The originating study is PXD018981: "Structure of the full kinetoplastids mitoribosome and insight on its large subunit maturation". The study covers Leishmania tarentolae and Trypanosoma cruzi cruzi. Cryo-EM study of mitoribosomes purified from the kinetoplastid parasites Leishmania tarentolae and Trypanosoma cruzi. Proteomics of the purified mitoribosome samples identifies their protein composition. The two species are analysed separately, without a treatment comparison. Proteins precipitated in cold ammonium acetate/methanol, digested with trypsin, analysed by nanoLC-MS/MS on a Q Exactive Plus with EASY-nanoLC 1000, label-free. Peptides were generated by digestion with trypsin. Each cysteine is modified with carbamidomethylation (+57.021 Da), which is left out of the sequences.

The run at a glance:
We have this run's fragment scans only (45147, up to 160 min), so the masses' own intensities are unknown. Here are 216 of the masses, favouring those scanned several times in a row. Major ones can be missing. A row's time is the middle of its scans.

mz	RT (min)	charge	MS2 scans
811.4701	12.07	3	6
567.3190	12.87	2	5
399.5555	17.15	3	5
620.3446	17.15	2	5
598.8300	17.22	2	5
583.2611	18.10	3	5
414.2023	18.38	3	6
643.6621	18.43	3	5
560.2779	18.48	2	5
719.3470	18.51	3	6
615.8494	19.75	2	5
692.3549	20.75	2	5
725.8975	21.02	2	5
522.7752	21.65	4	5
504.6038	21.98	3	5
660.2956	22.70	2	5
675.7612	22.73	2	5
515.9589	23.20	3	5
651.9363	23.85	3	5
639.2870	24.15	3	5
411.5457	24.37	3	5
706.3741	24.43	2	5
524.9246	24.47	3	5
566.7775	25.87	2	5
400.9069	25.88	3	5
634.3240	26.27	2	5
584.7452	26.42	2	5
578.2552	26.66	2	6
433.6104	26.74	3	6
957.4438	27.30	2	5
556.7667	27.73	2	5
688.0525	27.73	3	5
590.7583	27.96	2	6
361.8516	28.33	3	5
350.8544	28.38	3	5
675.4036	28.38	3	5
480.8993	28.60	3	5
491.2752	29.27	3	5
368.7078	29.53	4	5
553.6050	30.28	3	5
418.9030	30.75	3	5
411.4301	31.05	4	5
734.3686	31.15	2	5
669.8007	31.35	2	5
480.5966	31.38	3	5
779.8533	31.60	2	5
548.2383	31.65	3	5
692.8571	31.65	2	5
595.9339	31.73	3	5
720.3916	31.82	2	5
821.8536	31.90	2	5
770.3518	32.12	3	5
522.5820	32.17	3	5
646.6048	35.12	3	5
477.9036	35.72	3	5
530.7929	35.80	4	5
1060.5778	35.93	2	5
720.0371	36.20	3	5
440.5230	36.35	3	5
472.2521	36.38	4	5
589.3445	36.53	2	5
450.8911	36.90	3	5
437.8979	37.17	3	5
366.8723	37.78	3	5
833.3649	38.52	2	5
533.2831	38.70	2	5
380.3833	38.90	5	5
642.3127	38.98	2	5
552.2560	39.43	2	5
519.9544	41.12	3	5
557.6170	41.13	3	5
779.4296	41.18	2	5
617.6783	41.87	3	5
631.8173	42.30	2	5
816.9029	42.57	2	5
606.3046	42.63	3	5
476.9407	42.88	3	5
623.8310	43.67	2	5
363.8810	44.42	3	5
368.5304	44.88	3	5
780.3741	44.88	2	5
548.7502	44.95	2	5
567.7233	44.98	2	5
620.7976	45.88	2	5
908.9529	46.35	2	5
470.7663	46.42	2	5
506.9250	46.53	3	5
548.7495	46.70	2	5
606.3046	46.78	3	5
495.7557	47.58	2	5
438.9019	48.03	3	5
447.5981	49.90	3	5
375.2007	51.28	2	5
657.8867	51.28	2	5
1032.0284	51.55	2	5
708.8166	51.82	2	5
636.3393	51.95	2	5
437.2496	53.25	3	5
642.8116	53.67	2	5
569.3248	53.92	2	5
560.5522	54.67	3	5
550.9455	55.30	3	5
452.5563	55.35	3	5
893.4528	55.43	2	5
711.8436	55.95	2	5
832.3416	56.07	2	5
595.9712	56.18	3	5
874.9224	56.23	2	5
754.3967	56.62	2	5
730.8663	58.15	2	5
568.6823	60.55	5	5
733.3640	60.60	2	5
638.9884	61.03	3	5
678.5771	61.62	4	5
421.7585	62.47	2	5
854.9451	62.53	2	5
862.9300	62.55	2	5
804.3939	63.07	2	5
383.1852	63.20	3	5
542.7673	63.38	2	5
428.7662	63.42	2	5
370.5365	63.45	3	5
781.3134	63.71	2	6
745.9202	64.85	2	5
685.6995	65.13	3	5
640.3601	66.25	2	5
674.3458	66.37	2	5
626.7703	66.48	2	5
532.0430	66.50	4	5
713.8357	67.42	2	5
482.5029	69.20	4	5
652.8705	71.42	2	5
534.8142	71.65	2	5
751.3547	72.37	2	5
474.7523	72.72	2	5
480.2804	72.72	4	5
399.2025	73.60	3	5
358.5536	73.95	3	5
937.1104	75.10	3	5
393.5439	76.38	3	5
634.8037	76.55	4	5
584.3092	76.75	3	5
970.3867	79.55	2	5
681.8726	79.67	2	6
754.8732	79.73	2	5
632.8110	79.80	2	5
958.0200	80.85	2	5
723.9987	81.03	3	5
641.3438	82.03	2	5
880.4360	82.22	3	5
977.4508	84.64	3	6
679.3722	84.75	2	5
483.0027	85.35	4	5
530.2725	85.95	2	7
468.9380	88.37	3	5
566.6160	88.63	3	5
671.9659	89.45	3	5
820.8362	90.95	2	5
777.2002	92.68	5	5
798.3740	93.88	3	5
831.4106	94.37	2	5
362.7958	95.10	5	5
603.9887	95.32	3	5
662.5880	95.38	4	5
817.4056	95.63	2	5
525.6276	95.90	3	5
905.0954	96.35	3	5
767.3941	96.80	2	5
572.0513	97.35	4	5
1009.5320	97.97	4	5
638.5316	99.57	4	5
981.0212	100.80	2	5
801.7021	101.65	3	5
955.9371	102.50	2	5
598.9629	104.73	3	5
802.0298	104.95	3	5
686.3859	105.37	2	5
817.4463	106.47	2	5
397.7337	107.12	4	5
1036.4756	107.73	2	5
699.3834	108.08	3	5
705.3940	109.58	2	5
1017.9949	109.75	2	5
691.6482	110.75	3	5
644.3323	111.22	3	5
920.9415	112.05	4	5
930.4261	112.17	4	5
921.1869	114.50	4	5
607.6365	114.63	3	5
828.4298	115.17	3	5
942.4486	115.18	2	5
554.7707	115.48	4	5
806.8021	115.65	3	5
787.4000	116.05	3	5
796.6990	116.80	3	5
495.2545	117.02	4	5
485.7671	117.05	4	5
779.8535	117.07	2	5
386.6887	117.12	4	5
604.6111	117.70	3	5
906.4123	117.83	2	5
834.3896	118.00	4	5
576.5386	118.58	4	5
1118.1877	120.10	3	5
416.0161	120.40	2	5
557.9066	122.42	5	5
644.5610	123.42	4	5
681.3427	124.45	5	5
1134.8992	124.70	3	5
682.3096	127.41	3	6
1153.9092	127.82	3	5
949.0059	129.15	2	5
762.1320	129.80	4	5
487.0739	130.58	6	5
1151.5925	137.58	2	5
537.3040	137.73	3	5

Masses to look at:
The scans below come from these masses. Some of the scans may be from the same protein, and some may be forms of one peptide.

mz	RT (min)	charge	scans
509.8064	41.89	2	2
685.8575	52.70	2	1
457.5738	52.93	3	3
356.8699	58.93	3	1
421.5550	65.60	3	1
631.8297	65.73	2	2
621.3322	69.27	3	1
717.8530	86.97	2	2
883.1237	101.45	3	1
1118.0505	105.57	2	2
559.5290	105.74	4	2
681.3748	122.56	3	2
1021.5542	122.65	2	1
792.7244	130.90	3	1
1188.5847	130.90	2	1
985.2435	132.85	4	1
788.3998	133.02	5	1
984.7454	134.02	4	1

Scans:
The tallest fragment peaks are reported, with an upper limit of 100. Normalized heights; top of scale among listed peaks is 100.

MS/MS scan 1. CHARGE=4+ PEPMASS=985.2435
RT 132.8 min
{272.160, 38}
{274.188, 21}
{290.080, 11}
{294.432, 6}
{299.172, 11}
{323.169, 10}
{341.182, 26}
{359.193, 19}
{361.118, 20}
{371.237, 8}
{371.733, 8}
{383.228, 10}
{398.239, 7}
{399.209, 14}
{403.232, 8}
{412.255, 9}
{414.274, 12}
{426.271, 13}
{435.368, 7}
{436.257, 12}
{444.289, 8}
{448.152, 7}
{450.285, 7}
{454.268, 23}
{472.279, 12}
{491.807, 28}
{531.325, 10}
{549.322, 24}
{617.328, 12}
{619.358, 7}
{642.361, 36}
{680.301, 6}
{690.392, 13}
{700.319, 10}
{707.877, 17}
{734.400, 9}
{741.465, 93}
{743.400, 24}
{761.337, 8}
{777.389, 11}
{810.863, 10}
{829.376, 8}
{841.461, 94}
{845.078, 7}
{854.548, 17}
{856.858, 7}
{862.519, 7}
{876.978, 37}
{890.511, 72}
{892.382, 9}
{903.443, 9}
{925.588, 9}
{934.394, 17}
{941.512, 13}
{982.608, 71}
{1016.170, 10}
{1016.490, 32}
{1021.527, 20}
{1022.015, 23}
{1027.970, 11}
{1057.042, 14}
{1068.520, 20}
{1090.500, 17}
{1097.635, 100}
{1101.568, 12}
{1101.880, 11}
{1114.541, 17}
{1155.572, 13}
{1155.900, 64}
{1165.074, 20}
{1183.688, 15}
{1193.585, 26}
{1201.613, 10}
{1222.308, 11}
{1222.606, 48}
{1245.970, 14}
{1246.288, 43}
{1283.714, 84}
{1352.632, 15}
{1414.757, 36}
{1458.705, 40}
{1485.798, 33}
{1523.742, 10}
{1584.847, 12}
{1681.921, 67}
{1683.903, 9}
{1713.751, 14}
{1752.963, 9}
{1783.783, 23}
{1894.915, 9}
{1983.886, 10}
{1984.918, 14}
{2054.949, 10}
Best hit: SLASLYVRPPVTCYTDACEAPVAMWN(+0.98)GAIPLKEVR isolated at M+2
Reliability: 0.90
Lower-ranked matches: none found
From: Small ribosomal subunit protein mS29 (C3747_202g20, A0A2V2VYK7, Trypanosoma cruzi)
Explained peaks:
- y2, 274.188
- y3, 403.232
- y4, 531.325
- y6, 741.465
- y6++, 371.237
- y7, 854.548
- y8, 925.588
- y9, 982.608
- y9++, 491.807
- y10, 1097.635
- y10++, 549.322
- y11, 1283.714
- y11++, 642.361
- y12, 1414.757
- y12++, 707.877
- y13, 1485.798
- y13++, 743.400
- y14, 1584.847
- y15, 1681.921
- y15++, 841.461
- y16, 1752.963
- y16++, 876.978
- y17++, 941.512
- y18++, 1021.527
- y19++, 1057.042
- y20++, 1114.541
- y21++, 1165.074
- y27++, 1523.742
- y27+++, 1016.170
- y30+++, 1155.572
- y33+++, 1245.970
- b3, 272.160
- b4, 359.193
- b5, 472.279
- b7, 734.400
- b8, 890.511
- b11, 1183.688
- b17, 1894.915
- b18, 2054.949
- b4-H2O, 341.182
- b5-H2O, 454.268
- b6-H2O, 617.328
- b16-H2O++, 903.443
- a8, 862.519
- internal-CE, 290.080
- internal-ACE, 361.118
- internal-PVAM, 399.209
- internal-TDAC, 448.152
- internal-VRPP, 450.285
- internal-PVAMWN(+0.98), 700.319
- y30+++ isotope, 1155.900

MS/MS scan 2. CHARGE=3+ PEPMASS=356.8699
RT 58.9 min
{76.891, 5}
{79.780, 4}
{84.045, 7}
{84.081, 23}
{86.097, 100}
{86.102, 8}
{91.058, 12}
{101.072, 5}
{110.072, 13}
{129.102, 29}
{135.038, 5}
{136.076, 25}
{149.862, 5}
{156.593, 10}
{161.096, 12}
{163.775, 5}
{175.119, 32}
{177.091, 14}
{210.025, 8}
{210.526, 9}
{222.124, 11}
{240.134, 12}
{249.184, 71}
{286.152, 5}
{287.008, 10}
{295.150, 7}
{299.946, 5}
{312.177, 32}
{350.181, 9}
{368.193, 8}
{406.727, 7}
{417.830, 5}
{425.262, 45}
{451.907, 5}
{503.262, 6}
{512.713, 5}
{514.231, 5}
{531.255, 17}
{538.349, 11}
Best hit: (-17.03)-QKQYLLHR
Reliability: 0.99
Lower-ranked matches: none found
From: Small ribosomal subunit protein mS29 (C3747_202g20, A0A2V2VYK7, Trypanosoma cruzi)
Explained peaks:
- y1, 175.119
- y2, 312.177
- y2++, 156.593
- y3, 425.262
- y4, 538.349
- b2, 240.134
- b3, 368.193
- b4, 531.255
- y2-NH3, 295.150
- y6-NH3++, 406.727
- b2-H2O, 222.124
- b3-H2O, 350.181
- b4-NH3, 514.231
- a1, 84.045
- a4, 503.262
- imm(K-NH3), 84.081
- imm(L/I), 86.097
- imm(Q), 101.072
- imm(H), 110.072
- imm(Y), 136.076

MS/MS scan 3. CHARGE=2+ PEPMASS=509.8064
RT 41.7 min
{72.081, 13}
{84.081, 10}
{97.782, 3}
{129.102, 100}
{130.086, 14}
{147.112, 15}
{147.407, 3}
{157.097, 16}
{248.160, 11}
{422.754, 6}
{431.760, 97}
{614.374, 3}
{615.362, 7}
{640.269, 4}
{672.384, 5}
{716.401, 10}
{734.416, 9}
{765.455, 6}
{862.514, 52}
Best hit: GVPVRYVTK
Reliability: 0.90
Lower-ranked matches: none found
From: Small ribosomal subunit protein mS29 (C3747_202g20, A0A2V2VYK7, Trypanosoma cruzi)
Explained peaks:
- y1, 147.112
- y2, 248.160
- y6, 765.455
- y7, 862.514
- y7++, 431.760
- b2, 157.097
- b6, 672.384
- y1-NH3, 130.086
- y7-H2O++, 422.754
- a2, 129.102
- internal-PVRYV, 615.362
- imm(V), 72.081
- imm(K-NH3), 84.081

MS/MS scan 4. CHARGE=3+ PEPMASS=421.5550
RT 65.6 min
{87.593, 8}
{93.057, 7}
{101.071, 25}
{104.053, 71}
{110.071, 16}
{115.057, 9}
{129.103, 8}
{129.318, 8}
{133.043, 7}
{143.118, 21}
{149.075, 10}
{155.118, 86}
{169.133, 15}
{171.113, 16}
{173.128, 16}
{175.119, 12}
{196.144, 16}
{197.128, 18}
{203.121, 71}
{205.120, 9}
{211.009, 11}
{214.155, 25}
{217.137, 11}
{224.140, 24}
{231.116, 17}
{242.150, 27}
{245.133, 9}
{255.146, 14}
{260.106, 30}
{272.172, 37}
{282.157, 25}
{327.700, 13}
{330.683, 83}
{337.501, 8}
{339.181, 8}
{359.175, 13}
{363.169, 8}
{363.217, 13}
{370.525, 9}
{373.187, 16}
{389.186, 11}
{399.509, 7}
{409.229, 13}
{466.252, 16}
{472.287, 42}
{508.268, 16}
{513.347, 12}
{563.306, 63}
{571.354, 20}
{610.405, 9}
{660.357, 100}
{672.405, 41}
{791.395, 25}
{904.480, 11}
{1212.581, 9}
Best hit: VMQLMPPGHPR
Reliability: 0.99
Lower-ranked matches: none found
From: Small ribosomal subunit protein mS29 (C3747_202g20, A0A2V2VYK7, Trypanosoma cruzi)
Explained peaks:
- y1, 175.119
- y2, 272.172
- y3, 409.229
- y3++, 205.120
- y4, 466.252
- y5, 563.306
- y5++, 282.157
- y6, 660.357
- y6++, 330.683
- y7, 791.395
- y8, 904.480
- b2, 231.116
- b3, 359.175
- y2-NH3, 255.146
- a2, 203.121
- internal-QL-CO, 214.155
- internal-LM-CO, 217.137
- internal-QL, 242.150
- internal-LM, 245.133
- internal-MQ, 260.106
- internal-MQL, 373.187
- imm(Q), 101.071
- imm(M), 104.053
- imm(H), 110.071

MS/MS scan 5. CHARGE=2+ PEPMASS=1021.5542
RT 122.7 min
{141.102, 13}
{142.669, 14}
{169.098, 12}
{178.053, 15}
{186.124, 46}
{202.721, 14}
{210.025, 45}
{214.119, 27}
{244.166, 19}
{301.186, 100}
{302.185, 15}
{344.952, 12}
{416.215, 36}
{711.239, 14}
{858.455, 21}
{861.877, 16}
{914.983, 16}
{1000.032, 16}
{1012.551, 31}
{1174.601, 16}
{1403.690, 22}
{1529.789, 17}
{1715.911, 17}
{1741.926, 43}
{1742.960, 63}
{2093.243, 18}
Best hit: NVLSSLTNNRPGFIIDGPK
Reliability: 0.90
Lower-ranked matches: none found
From: Small ribosomal subunit protein mS29 (C3747_202g20, A0A2V2VYK7, Trypanosoma cruzi)
Explained peaks:
- y2, 244.166
- y3, 301.186
- y4, 416.215
- y16, 1715.911
- y16++, 858.455
- b2, 214.119
- b16, 1741.926
- a2, 186.124
- parent-H2O++, 1012.551

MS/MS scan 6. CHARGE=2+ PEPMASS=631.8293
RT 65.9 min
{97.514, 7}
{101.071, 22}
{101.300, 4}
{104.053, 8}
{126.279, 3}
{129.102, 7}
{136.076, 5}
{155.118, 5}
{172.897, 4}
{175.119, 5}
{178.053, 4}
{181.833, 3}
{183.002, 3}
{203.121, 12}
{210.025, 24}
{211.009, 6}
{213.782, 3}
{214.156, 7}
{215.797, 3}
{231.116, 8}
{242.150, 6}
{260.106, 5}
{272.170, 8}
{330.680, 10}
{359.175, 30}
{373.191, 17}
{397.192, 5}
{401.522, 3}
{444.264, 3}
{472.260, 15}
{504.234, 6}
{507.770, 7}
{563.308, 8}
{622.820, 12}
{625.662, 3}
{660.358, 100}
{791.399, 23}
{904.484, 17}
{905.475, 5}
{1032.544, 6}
The same neutral mass as scan 4, at another charge and at about the same time. The peaks in common include scan 4's b3, y1, y2, y5, y6, y6++, y7 and y8.
Best hit: VMQLMPPGHPR
Reliability: 0.99
Lower-ranked matches: none found
From: Small ribosomal subunit protein mS29 (C3747_202g20, A0A2V2VYK7, Trypanosoma cruzi)
Explained peaks:
- y1, 175.119
- y2, 272.170
- y5, 563.308
- y6, 660.358
- y6++, 330.680
- y7, 791.399
- y8, 904.484
- y9, 1032.544
- b2, 231.116
- b3, 359.175
- b4, 472.260
- a2, 203.121
- a4, 444.264
- parent-H2O++, 622.820
- internal-QL-CO, 214.156
- internal-QL, 242.150
- internal-MQ, 260.106
- internal-MQL, 373.191
- internal-MQLM, 504.234
- imm(Q), 101.071
- imm(M), 104.053

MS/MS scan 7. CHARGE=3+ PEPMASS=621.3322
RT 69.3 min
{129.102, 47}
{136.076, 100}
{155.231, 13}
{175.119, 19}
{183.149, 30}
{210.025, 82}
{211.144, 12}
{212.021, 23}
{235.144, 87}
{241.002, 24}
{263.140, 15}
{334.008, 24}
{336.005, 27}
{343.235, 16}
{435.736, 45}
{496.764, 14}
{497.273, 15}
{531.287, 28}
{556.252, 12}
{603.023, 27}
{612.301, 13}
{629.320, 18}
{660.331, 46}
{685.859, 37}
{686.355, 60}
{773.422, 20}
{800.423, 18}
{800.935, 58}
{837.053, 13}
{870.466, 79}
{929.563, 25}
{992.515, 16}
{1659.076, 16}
Best hit: YVTKLYSHPLEASPTR
Reliability: 0.99
Lower-ranked matches: none found
From: Small ribosomal subunit protein mS29 (C3747_202g20, A0A2V2VYK7, Trypanosoma cruzi)
Explained peaks:
- y1, 175.119
- y5, 531.287
- y6, 660.331
- y7, 773.422
- y8, 870.466
- y8++, 435.736
- y11++, 629.320
- y12++, 685.859
- y14++, 800.423
- b2, 263.140
- b8, 992.515
- b8++, 496.764
- a2, 235.144
- internal-PL-CO, 183.149
- internal-PL, 211.144
- internal-TKL, 343.235
- imm(Y), 136.076
- y12++ isotope, 686.355

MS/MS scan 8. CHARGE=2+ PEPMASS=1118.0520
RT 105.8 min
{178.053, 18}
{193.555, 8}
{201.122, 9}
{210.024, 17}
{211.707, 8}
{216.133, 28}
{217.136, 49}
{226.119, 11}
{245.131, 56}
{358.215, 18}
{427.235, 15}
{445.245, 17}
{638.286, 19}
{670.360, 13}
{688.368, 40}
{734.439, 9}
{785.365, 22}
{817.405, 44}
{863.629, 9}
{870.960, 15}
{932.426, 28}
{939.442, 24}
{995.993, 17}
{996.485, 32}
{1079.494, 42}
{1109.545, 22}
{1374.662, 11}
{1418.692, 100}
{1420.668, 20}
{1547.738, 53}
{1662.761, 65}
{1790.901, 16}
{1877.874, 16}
Best hit: MILSKDEPNKFFFTCTTR
Reliability: 0.99
Lower-ranked matches: none found
From: Small ribosomal subunit protein mS29 (C3747_202g20, A0A2V2VYK7, Trypanosoma cruzi)
Explained peaks:
- y5, 638.286
- y6, 785.365
- y7, 932.426
- y8, 1079.494
- y11, 1418.692
- y12, 1547.738
- y13, 1662.761
- y15, 1877.874
- y15++, 939.442
- y16++, 995.993
- b2, 245.131
- b3, 358.215
- b4, 445.245
- b6, 688.368
- b7, 817.405
- b4-H2O, 427.235
- b6-H2O, 670.360
- a2, 217.136
- parent-NH3++, 1109.545
- internal-LS, 201.122
- internal-SK, 216.133

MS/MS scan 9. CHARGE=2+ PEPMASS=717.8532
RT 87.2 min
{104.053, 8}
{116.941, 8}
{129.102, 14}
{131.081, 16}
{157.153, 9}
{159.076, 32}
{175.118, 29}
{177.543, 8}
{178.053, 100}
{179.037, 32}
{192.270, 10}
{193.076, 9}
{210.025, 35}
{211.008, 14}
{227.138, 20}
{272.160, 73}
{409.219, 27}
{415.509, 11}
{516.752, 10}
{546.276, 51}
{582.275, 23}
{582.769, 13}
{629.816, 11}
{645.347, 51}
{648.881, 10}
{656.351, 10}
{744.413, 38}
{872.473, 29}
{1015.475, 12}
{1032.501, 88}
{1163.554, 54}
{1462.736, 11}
Best hit: SALMCQVVHYAR
Reliability: 0.99
Lower-ranked matches: none found
From: Small ribosomal subunit protein mS29 (C3747_202g20, A0A2V2VYK7, Trypanosoma cruzi)
Explained peaks:
- y1, 175.118
- y3, 409.219
- y4, 546.276
- y5, 645.347
- y6, 744.413
- y7, 872.473
- y8, 1032.501
- y8++, 516.752
- y9++, 582.275
- b2, 159.076
- b3, 272.160
- y8-NH3, 1015.475
- a2, 131.081
- imm(M), 104.053

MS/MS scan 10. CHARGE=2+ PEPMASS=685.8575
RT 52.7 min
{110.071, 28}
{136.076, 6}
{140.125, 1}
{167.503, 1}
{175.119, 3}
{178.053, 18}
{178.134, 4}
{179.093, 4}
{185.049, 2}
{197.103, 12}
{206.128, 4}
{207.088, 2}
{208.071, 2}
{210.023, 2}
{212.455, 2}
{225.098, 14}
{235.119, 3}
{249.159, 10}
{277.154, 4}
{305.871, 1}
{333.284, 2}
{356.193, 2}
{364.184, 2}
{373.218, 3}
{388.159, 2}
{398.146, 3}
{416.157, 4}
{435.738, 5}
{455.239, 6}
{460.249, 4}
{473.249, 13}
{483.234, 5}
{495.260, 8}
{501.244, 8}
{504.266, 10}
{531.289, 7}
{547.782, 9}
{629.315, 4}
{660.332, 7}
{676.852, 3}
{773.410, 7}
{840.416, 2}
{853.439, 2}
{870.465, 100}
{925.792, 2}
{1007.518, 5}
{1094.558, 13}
Compared with scan 7, this peptide measures about 491.27 Da lighter. The peaks in common include that scan's y1, y5, y6, y7, y8, y8++ and y11++. Moved by the same mass: scan 7's b8 to 501.244 (b4 here).
Best hit: LYSHPLEASPTR
Reliability: 0.99
Lower-ranked matches: none found
From: Small ribosomal subunit protein mS29 (C3747_202g20, A0A2V2VYK7, Trypanosoma cruzi)
Explained peaks:
- y1, 175.119
- y3, 373.218
- y4, 460.249
- y5, 531.289
- y6, 660.332
- y7, 773.410
- y8, 870.465
- y8++, 435.738
- y9, 1007.518
- y9++, 504.266
- y10, 1094.558
- y10++, 547.782
- y11++, 629.315
- b2, 277.154
- b3, 364.184
- b4, 501.244
- b6++, 356.193
- b7, 840.416
- y8-NH3, 853.439
- y9-H2O++, 495.260
- b4-H2O, 483.234
- a2, 249.159
- a4, 473.249
- parent-H2O++, 676.852
- internal-SH-CO, 197.103
- internal-SH-H2O, 207.088
- internal-SH, 225.098
- internal-HP, 235.119
- internal-YSH, 388.159
- imm(H), 110.071
- imm(Y), 136.076

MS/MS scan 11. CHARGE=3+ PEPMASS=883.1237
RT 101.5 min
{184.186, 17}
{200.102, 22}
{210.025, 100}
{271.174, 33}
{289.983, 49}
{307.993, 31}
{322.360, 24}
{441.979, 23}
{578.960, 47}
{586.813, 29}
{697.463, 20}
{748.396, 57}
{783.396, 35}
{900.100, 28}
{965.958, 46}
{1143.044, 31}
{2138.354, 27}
Best hit: no peptide assigned

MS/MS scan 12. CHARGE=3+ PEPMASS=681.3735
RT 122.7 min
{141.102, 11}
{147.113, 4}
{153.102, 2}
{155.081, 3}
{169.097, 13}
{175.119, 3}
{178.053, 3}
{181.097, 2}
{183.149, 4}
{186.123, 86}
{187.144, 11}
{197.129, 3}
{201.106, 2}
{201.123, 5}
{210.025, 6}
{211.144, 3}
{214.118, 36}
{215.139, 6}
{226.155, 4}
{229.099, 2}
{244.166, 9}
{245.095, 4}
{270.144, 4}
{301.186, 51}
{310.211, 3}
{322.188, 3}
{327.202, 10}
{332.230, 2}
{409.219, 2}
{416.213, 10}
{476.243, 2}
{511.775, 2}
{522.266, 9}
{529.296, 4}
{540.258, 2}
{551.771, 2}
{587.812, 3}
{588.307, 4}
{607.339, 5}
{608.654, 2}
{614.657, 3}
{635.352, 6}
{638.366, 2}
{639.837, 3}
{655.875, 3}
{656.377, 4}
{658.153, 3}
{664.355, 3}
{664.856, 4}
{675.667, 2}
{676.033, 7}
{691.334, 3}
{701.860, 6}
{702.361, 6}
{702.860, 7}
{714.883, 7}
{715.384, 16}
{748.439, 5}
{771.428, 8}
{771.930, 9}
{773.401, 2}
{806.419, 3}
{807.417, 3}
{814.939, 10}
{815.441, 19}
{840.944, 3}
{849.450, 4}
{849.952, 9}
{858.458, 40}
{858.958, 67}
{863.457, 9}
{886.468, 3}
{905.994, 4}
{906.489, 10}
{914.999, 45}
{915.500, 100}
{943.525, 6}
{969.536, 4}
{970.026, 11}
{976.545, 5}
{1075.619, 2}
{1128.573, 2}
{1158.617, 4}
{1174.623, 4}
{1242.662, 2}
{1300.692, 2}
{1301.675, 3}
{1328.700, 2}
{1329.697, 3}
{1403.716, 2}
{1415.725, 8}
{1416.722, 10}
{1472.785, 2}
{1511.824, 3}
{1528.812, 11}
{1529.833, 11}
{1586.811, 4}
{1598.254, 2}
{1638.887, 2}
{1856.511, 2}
The same neutral mass as scan 5, at another charge and at about the same time. Shared peaks include scan 5's b2, y2, y3, y4 and y16++.
Best hit: NVLSSLTNNRPGFIIDGPK
Reliability: 0.99
Lower-ranked matches: none found
From: Small ribosomal subunit protein mS29 (C3747_202g20, A0A2V2VYK7, Trypanosoma cruzi)
Explained peaks:
- y1, 147.113
- y2, 244.166
- y3, 301.186
- y4, 416.213
- y5, 529.296
- y9, 943.525
- y11++, 607.339
- y12++, 664.355
- y13++, 714.883
- y14++, 771.428
- y15++, 814.939
- y16++, 858.458
- y17++, 914.999
- b2, 214.118
- b3, 327.202
- y2-H2O, 226.155
- y15-NH3++, 806.419
- y16-H2O++, 849.450
- y16-NH3++, 849.952
- y17-H2O++, 905.994
- y17-NH3++, 906.489
- a2, 186.123
- internal-PG, 155.081
- internal-LT-CO, 187.144
- internal-LT-H2O, 197.129
- internal-LS, 201.123
- internal-LT, 215.139
- y12++ isotope, 664.856
- y14++ isotope, 771.930
- y15++ isotope, 815.441
- y16++ isotope, 858.958

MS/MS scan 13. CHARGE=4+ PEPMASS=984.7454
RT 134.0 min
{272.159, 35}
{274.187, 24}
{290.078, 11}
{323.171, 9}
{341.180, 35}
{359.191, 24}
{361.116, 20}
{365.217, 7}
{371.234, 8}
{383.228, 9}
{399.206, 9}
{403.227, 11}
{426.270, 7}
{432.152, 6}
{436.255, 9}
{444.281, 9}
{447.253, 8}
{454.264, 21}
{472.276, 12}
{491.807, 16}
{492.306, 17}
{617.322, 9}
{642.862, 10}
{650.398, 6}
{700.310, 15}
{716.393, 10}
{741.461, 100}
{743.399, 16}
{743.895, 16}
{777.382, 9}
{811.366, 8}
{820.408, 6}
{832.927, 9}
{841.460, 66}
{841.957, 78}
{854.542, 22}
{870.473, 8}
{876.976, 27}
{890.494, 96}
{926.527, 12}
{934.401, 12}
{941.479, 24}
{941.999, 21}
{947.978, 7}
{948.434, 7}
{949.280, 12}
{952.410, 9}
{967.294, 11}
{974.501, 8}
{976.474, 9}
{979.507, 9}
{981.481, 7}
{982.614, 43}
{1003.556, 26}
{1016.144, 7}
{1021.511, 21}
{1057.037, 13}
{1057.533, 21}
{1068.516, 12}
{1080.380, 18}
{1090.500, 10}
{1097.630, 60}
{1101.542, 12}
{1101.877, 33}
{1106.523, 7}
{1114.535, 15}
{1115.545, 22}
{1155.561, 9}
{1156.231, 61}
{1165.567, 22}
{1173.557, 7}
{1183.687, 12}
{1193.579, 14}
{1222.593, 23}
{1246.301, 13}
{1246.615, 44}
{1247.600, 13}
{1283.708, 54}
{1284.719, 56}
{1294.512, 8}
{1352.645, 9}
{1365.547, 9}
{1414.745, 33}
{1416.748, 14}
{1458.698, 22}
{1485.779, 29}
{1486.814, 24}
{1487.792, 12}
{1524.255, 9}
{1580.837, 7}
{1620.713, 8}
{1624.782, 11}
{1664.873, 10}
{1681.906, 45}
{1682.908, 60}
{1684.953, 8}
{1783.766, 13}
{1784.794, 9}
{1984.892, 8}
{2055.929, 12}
Best hit: SLASLYVRPPVTCYTDACEAPVAMWN(+0.98)GAIPLKEVR
Reliability: 0.99
Lower-ranked matches: none found
From: Small ribosomal subunit protein mS29 (C3747_202g20, A0A2V2VYK7, Trypanosoma cruzi)
Explained peaks:
- y2, 274.187
- y3, 403.227
- y6, 741.461
- y6++, 371.234
- y7, 854.542
- y9, 982.614
- y9++, 491.807
- y10, 1097.630
- y11, 1283.708
- y12, 1414.745
- y13, 1485.779
- y13++, 743.399
- y15, 1681.906
- y15++, 841.460
- y16++, 876.976
- y18++, 1021.511
- y19++, 1057.037
- y20++, 1114.535
- y22++, 1246.615
- y27+++, 1016.144
- y30+++, 1155.561
- b3, 272.159
- b4, 359.191
- b5, 472.276
- b8, 890.494
- b11, 1183.687
- b12, 1284.719
- b12++, 642.862
- b17++, 947.978
- y15-NH3, 1664.873
- b4-H2O, 341.180
- b5-H2O, 454.264
- b6-H2O, 617.322
- b7-H2O, 716.393
- a5, 444.281
- internal-CE, 290.078
- internal-ACE, 361.116
- internal-PVAM, 399.206
- internal-ACEA, 432.152
- internal-PVAMWN(+0.98), 700.310
- y9++ isotope, 492.306
- y13++ isotope, 743.895
- y15++ isotope, 841.957
- y19++ isotope, 1057.533
- y15 isotope, 1682.908

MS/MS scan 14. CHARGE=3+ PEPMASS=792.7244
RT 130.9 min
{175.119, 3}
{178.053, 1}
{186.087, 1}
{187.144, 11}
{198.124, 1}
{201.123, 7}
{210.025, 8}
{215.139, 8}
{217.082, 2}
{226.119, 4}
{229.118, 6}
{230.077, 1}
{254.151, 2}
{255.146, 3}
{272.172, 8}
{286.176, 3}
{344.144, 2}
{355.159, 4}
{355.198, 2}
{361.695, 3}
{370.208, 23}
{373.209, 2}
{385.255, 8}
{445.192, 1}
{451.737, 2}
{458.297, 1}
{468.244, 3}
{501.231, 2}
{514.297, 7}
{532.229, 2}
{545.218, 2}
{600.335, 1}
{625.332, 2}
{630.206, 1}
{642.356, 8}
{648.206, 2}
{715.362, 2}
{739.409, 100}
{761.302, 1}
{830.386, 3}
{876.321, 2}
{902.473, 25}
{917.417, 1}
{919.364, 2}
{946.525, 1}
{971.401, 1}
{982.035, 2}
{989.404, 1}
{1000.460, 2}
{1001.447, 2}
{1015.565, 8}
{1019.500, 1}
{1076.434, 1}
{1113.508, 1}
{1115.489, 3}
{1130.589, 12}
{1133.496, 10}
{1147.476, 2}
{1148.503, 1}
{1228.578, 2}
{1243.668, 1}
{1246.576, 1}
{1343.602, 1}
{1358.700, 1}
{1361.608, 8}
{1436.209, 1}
Best hit: TLASLNDDSTDIDLYPQELPR
Reliability: 0.99
Lower-ranked matches: none found
From: Small ribosomal subunit protein mS29 (C3747_202g20, A0A2V2VYK7, Trypanosoma cruzi)
Explained peaks:
- y1, 175.119
- y2, 272.172
- y3, 385.255
- y4, 514.297
- y5, 642.356
- y6, 739.409
- y6++, 370.208
- y7, 902.473
- y7++, 451.737
- y8, 1015.565
- y9, 1130.589
- y10, 1243.668
- y11, 1358.700
- b2, 215.139
- b3, 286.176
- b4, 373.209
- b6, 600.335
- b7, 715.362
- b8, 830.386
- b9, 917.417
- b11, 1133.496
- b12, 1246.576
- b13, 1361.608
- y2-NH3, 255.146
- y5-NH3, 625.332
- y6-NH3++, 361.695
- b4-H2O, 355.198
- b10-H2O, 1000.460
- b10-NH3, 1001.447
- b11-H2O, 1115.489
- b12-H2O, 1228.578
- b13-H2O, 1343.602
- a2, 187.144
- internal-PQ-CO, 198.124
- internal-SL, 201.123
- internal-TD, 217.082
- internal-PQ, 226.119
- internal-DI, 229.118
- internal-ND, 230.077
- internal-DID, 344.144
- internal-PQE, 355.159
- internal-TDID, 445.192
- internal-PQEL, 468.244

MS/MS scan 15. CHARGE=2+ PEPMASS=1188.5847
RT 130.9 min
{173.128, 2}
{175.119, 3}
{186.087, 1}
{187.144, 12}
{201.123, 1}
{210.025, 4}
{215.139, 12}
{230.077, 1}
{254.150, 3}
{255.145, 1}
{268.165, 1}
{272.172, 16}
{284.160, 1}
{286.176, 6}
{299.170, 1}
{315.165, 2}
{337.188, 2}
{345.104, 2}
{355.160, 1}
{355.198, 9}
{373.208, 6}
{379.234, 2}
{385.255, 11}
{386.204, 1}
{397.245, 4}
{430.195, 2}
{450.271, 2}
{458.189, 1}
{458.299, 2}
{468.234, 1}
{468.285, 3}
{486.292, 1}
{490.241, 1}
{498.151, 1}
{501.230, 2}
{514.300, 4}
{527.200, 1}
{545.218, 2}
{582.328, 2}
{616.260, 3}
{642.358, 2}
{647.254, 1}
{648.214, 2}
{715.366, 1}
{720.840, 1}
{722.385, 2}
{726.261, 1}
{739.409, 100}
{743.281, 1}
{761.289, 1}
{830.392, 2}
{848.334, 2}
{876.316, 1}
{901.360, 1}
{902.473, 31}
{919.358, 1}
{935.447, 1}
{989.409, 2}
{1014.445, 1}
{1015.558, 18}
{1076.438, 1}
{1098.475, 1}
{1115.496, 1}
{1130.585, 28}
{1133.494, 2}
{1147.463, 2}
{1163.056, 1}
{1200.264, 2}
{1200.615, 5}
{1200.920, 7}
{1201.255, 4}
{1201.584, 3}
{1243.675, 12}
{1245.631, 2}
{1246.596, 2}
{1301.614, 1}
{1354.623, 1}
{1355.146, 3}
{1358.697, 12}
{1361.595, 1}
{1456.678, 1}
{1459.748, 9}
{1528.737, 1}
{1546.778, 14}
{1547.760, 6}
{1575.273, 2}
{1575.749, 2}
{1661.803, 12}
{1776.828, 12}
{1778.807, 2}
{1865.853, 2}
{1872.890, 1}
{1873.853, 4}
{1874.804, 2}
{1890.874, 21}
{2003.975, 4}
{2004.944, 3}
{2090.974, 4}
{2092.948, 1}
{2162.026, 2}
Same neutral mass as scan 14, in a different charge state and at about the same time. Shared peaks include that scan's y4, y5, y6, y7, y8, y9, y10 and y11.
Best hit: TLASLNDDSTDIDLYPQELPR
Reliability: 0.99
Lower-ranked matches: none found
From: Small ribosomal subunit protein mS29 (C3747_202g20, A0A2V2VYK7, Trypanosoma cruzi)
Explained peaks:
- y1, 175.119
- y2, 272.172
- y3, 385.255
- y4, 514.300
- y5, 642.358
- y6, 739.409
- y7, 902.473
- y8, 1015.558
- y9, 1130.585
- y10, 1243.675
- y11, 1358.697
- y12, 1459.748
- y13, 1546.778
- y14, 1661.803
- y15, 1776.828
- y16, 1890.874
- y18, 2090.974
- y19, 2162.026
- b2, 215.139
- b3, 286.176
- b4, 373.208
- b5, 486.292
- b7, 715.366
- b8, 830.392
- b11, 1133.494
- y2-NH3, 255.145
- y6-NH3, 722.385
- y16-NH3, 1873.853
- b3-H2O, 268.165
- b4-H2O, 355.198
- b5-H2O, 468.285
- b6-H2O, 582.328
- b11-H2O, 1115.496
- b14-H2O, 1456.678
- a2, 187.144
- a5, 458.299
- internal-SL-CO, 173.128
- internal-SL, 201.123
- internal-ND, 230.077
- internal-SLN, 315.165
- internal-NDD, 345.104
- internal-PQE, 355.160
- internal-ASLN, 386.204
- internal-SLND, 430.195
- internal-LNDD, 458.189

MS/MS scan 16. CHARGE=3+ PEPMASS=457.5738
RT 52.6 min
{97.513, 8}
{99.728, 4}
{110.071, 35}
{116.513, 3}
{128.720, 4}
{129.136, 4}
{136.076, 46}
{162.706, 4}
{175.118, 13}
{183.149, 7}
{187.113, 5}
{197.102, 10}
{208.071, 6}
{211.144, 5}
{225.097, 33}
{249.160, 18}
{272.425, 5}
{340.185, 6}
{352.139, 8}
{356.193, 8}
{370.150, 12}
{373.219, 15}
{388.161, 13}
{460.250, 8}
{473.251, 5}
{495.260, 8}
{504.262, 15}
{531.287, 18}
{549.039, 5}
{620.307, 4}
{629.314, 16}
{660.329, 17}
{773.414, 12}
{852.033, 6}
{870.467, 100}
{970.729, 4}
Same neutral mass as scan 10, at another charge and at about the same time. Recurring here: that scan's y3, y4, y5, y6, y7, y8, y9++ and y11++.
Best hit: LYSHPLEASPTR
Reliability: 0.99
Lower-ranked matches: none found
From: Small ribosomal subunit protein mS29 (C3747_202g20, A0A2V2VYK7, Trypanosoma cruzi)
Explained peaks:
- y1, 175.118
- y3, 373.219
- y3++, 187.113
- y4, 460.250
- y5, 531.287
- y6, 660.329
- y7, 773.414
- y8, 870.467
- y9++, 504.262
- y11++, 629.314
- b6++, 356.193
- y9-H2O++, 495.260
- y11-H2O++, 620.307
- a2, 249.160
- internal-PL-CO, 183.149
- internal-SH-CO, 197.102
- internal-PL, 211.144
- internal-SH, 225.097
- internal-PLE, 340.185
- internal-YSH-H2O, 370.150
- internal-YSH, 388.161
- imm(H), 110.071
- imm(Y), 136.076

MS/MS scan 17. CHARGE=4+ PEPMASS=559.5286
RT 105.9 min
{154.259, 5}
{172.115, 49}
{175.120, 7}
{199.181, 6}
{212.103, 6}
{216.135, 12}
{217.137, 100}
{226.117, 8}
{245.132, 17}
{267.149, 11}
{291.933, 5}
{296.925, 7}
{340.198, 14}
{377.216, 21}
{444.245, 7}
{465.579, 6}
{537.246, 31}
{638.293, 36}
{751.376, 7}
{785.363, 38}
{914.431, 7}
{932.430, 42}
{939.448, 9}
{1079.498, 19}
Same neutral mass as scan 8, at another charge and at about the same time. Recurring here: scan 8's b2, y5, y6, y7, y8 and y15++.
Best hit: MILSKDEPNKFFFTCTTR
Reliability: 0.99
Lower-ranked matches: none found
From: Small ribosomal subunit protein mS29 (C3747_202g20, A0A2V2VYK7, Trypanosoma cruzi)
Explained peaks:
- y1, 175.120
- y3, 377.216
- y4, 537.246
- y5, 638.293
- y6, 785.363
- y7, 932.430
- y8, 1079.498
- y15++, 939.448
- b2, 245.132
- a2, 217.137
- internal-PN, 212.103
- internal-SK, 216.135
- internal-PNK, 340.198
- internal-LSKD, 444.245

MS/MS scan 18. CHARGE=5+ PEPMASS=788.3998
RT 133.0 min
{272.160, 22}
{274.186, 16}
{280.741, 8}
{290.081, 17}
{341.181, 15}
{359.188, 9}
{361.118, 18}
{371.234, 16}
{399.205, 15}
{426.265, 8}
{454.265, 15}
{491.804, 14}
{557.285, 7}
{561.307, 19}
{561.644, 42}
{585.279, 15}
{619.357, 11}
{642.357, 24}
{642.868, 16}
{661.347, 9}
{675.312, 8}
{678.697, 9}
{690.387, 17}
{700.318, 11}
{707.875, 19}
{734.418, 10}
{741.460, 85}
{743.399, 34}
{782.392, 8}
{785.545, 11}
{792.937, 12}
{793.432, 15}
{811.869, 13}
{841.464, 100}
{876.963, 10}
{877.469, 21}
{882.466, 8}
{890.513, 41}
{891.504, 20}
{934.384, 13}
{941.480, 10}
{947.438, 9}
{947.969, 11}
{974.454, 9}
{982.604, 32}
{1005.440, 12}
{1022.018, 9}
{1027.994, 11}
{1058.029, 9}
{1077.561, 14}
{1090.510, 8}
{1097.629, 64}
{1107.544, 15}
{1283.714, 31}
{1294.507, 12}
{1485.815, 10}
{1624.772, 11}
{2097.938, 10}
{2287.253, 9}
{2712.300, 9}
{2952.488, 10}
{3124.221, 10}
Best hit: SLASLYVRPPVTCYTDACEAPVAMWN(+0.98)GAIPLKEVR isolated at M+2
Reliability: 0.90
Lower-ranked matches: none found
From: Small ribosomal subunit protein mS29 (C3747_202g20, A0A2V2VYK7, Trypanosoma cruzi)
Explained peaks:
- y2, 274.186
- y6, 741.460
- y6++, 371.234
- y9, 982.604
- y9++, 491.804
- y10, 1097.629
- y11, 1283.714
- y11++, 642.357
- y12++, 707.875
- y13, 1485.815
- y13++, 743.399
- y14++, 792.937
- y15++, 841.464
- y15+++, 561.307
- y16++, 876.963
- y17++, 941.480
- b3, 272.160
- b4, 359.188
- b7, 734.418
- b8, 890.513
- b12++, 642.868
- b17++, 947.969
- b18++, 1027.994
- b4-H2O, 341.181
- b5-H2O, 454.265
- internal-CE, 290.081
- internal-ACE, 361.118
- internal-PVAM, 399.205
- y15+++ isotope, 561.644
- y14++ isotope, 793.432
- y16++ isotope, 877.469

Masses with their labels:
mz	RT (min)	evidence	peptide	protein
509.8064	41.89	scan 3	GVPVRYVTK	Small ribosomal subunit protein mS29 (A0A2V2VYK7)
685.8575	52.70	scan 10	LYSHPLEASPTR	Small ribosomal subunit protein mS29 (A0A2V2VYK7)
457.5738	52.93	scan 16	LYSHPLEASPTR	Small ribosomal subunit protein mS29 (A0A2V2VYK7)
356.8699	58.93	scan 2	(-17.03)-QKQYLLHR	Small ribosomal subunit protein mS29 (A0A2V2VYK7)
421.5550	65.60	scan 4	VMQLMPPGHPR	Small ribosomal subunit protein mS29 (A0A2V2VYK7)
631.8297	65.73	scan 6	VMQLMPPGHPR	Small ribosomal subunit protein mS29 (A0A2V2VYK7)
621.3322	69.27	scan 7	YVTKLYSHPLEASPTR	Small ribosomal subunit protein mS29 (A0A2V2VYK7)
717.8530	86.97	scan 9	SALMCQVVHYAR	Small ribosomal subunit protein mS29 (A0A2V2VYK7)
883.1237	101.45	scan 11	unknown	-
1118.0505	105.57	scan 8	MILSKDEPNKFFFTCTTR	Small ribosomal subunit protein mS29 (A0A2V2VYK7)
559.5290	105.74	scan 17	MILSKDEPNKFFFTCTTR	Small ribosomal subunit protein mS29 (A0A2V2VYK7)
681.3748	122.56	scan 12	NVLSSLTNNRPGFIIDGPK	Small ribosomal subunit protein mS29 (A0A2V2VYK7)
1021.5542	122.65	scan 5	NVLSSLTNNRPGFIIDGPK	Small ribosomal subunit protein mS29 (A0A2V2VYK7)
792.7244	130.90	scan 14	TLASLNDDSTDIDLYPQELPR	Small ribosomal subunit protein mS29 (A0A2V2VYK7)
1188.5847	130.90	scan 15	TLASLNDDSTDIDLYPQELPR	Small ribosomal subunit protein mS29 (A0A2V2VYK7)
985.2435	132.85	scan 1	SLASLYVRPPVTCYTDACEAPVAMWN(+0.98)GAIPLKEVR isolated at M+2	Small ribosomal subunit protein mS29 (A0A2V2VYK7)
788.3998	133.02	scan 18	SLASLYVRPPVTCYTDACEAPVAMWN(+0.98)GAIPLKEVR isolated at M+2	Small ribosomal subunit protein mS29 (A0A2V2VYK7)
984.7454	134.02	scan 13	SLASLYVRPPVTCYTDACEAPVAMWN(+0.98)GAIPLKEVR	Small ribosomal subunit protein mS29 (A0A2V2VYK7)

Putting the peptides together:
- Scans 1, 2, 3, 4, 5, 6, 7, 8, 9, 10, 12, 13, 14, 15, 16, 17 and 18: 10 peptides of Small ribosomal subunit protein mS29 (C3747_202g20, A0A2V2VYK7, Trypanosoma cruzi). These scans cover residues 9-43, 48-68, 97-107, 133-151, 156-167, 307-327, 342-359 and 474-481 of its 500 residues.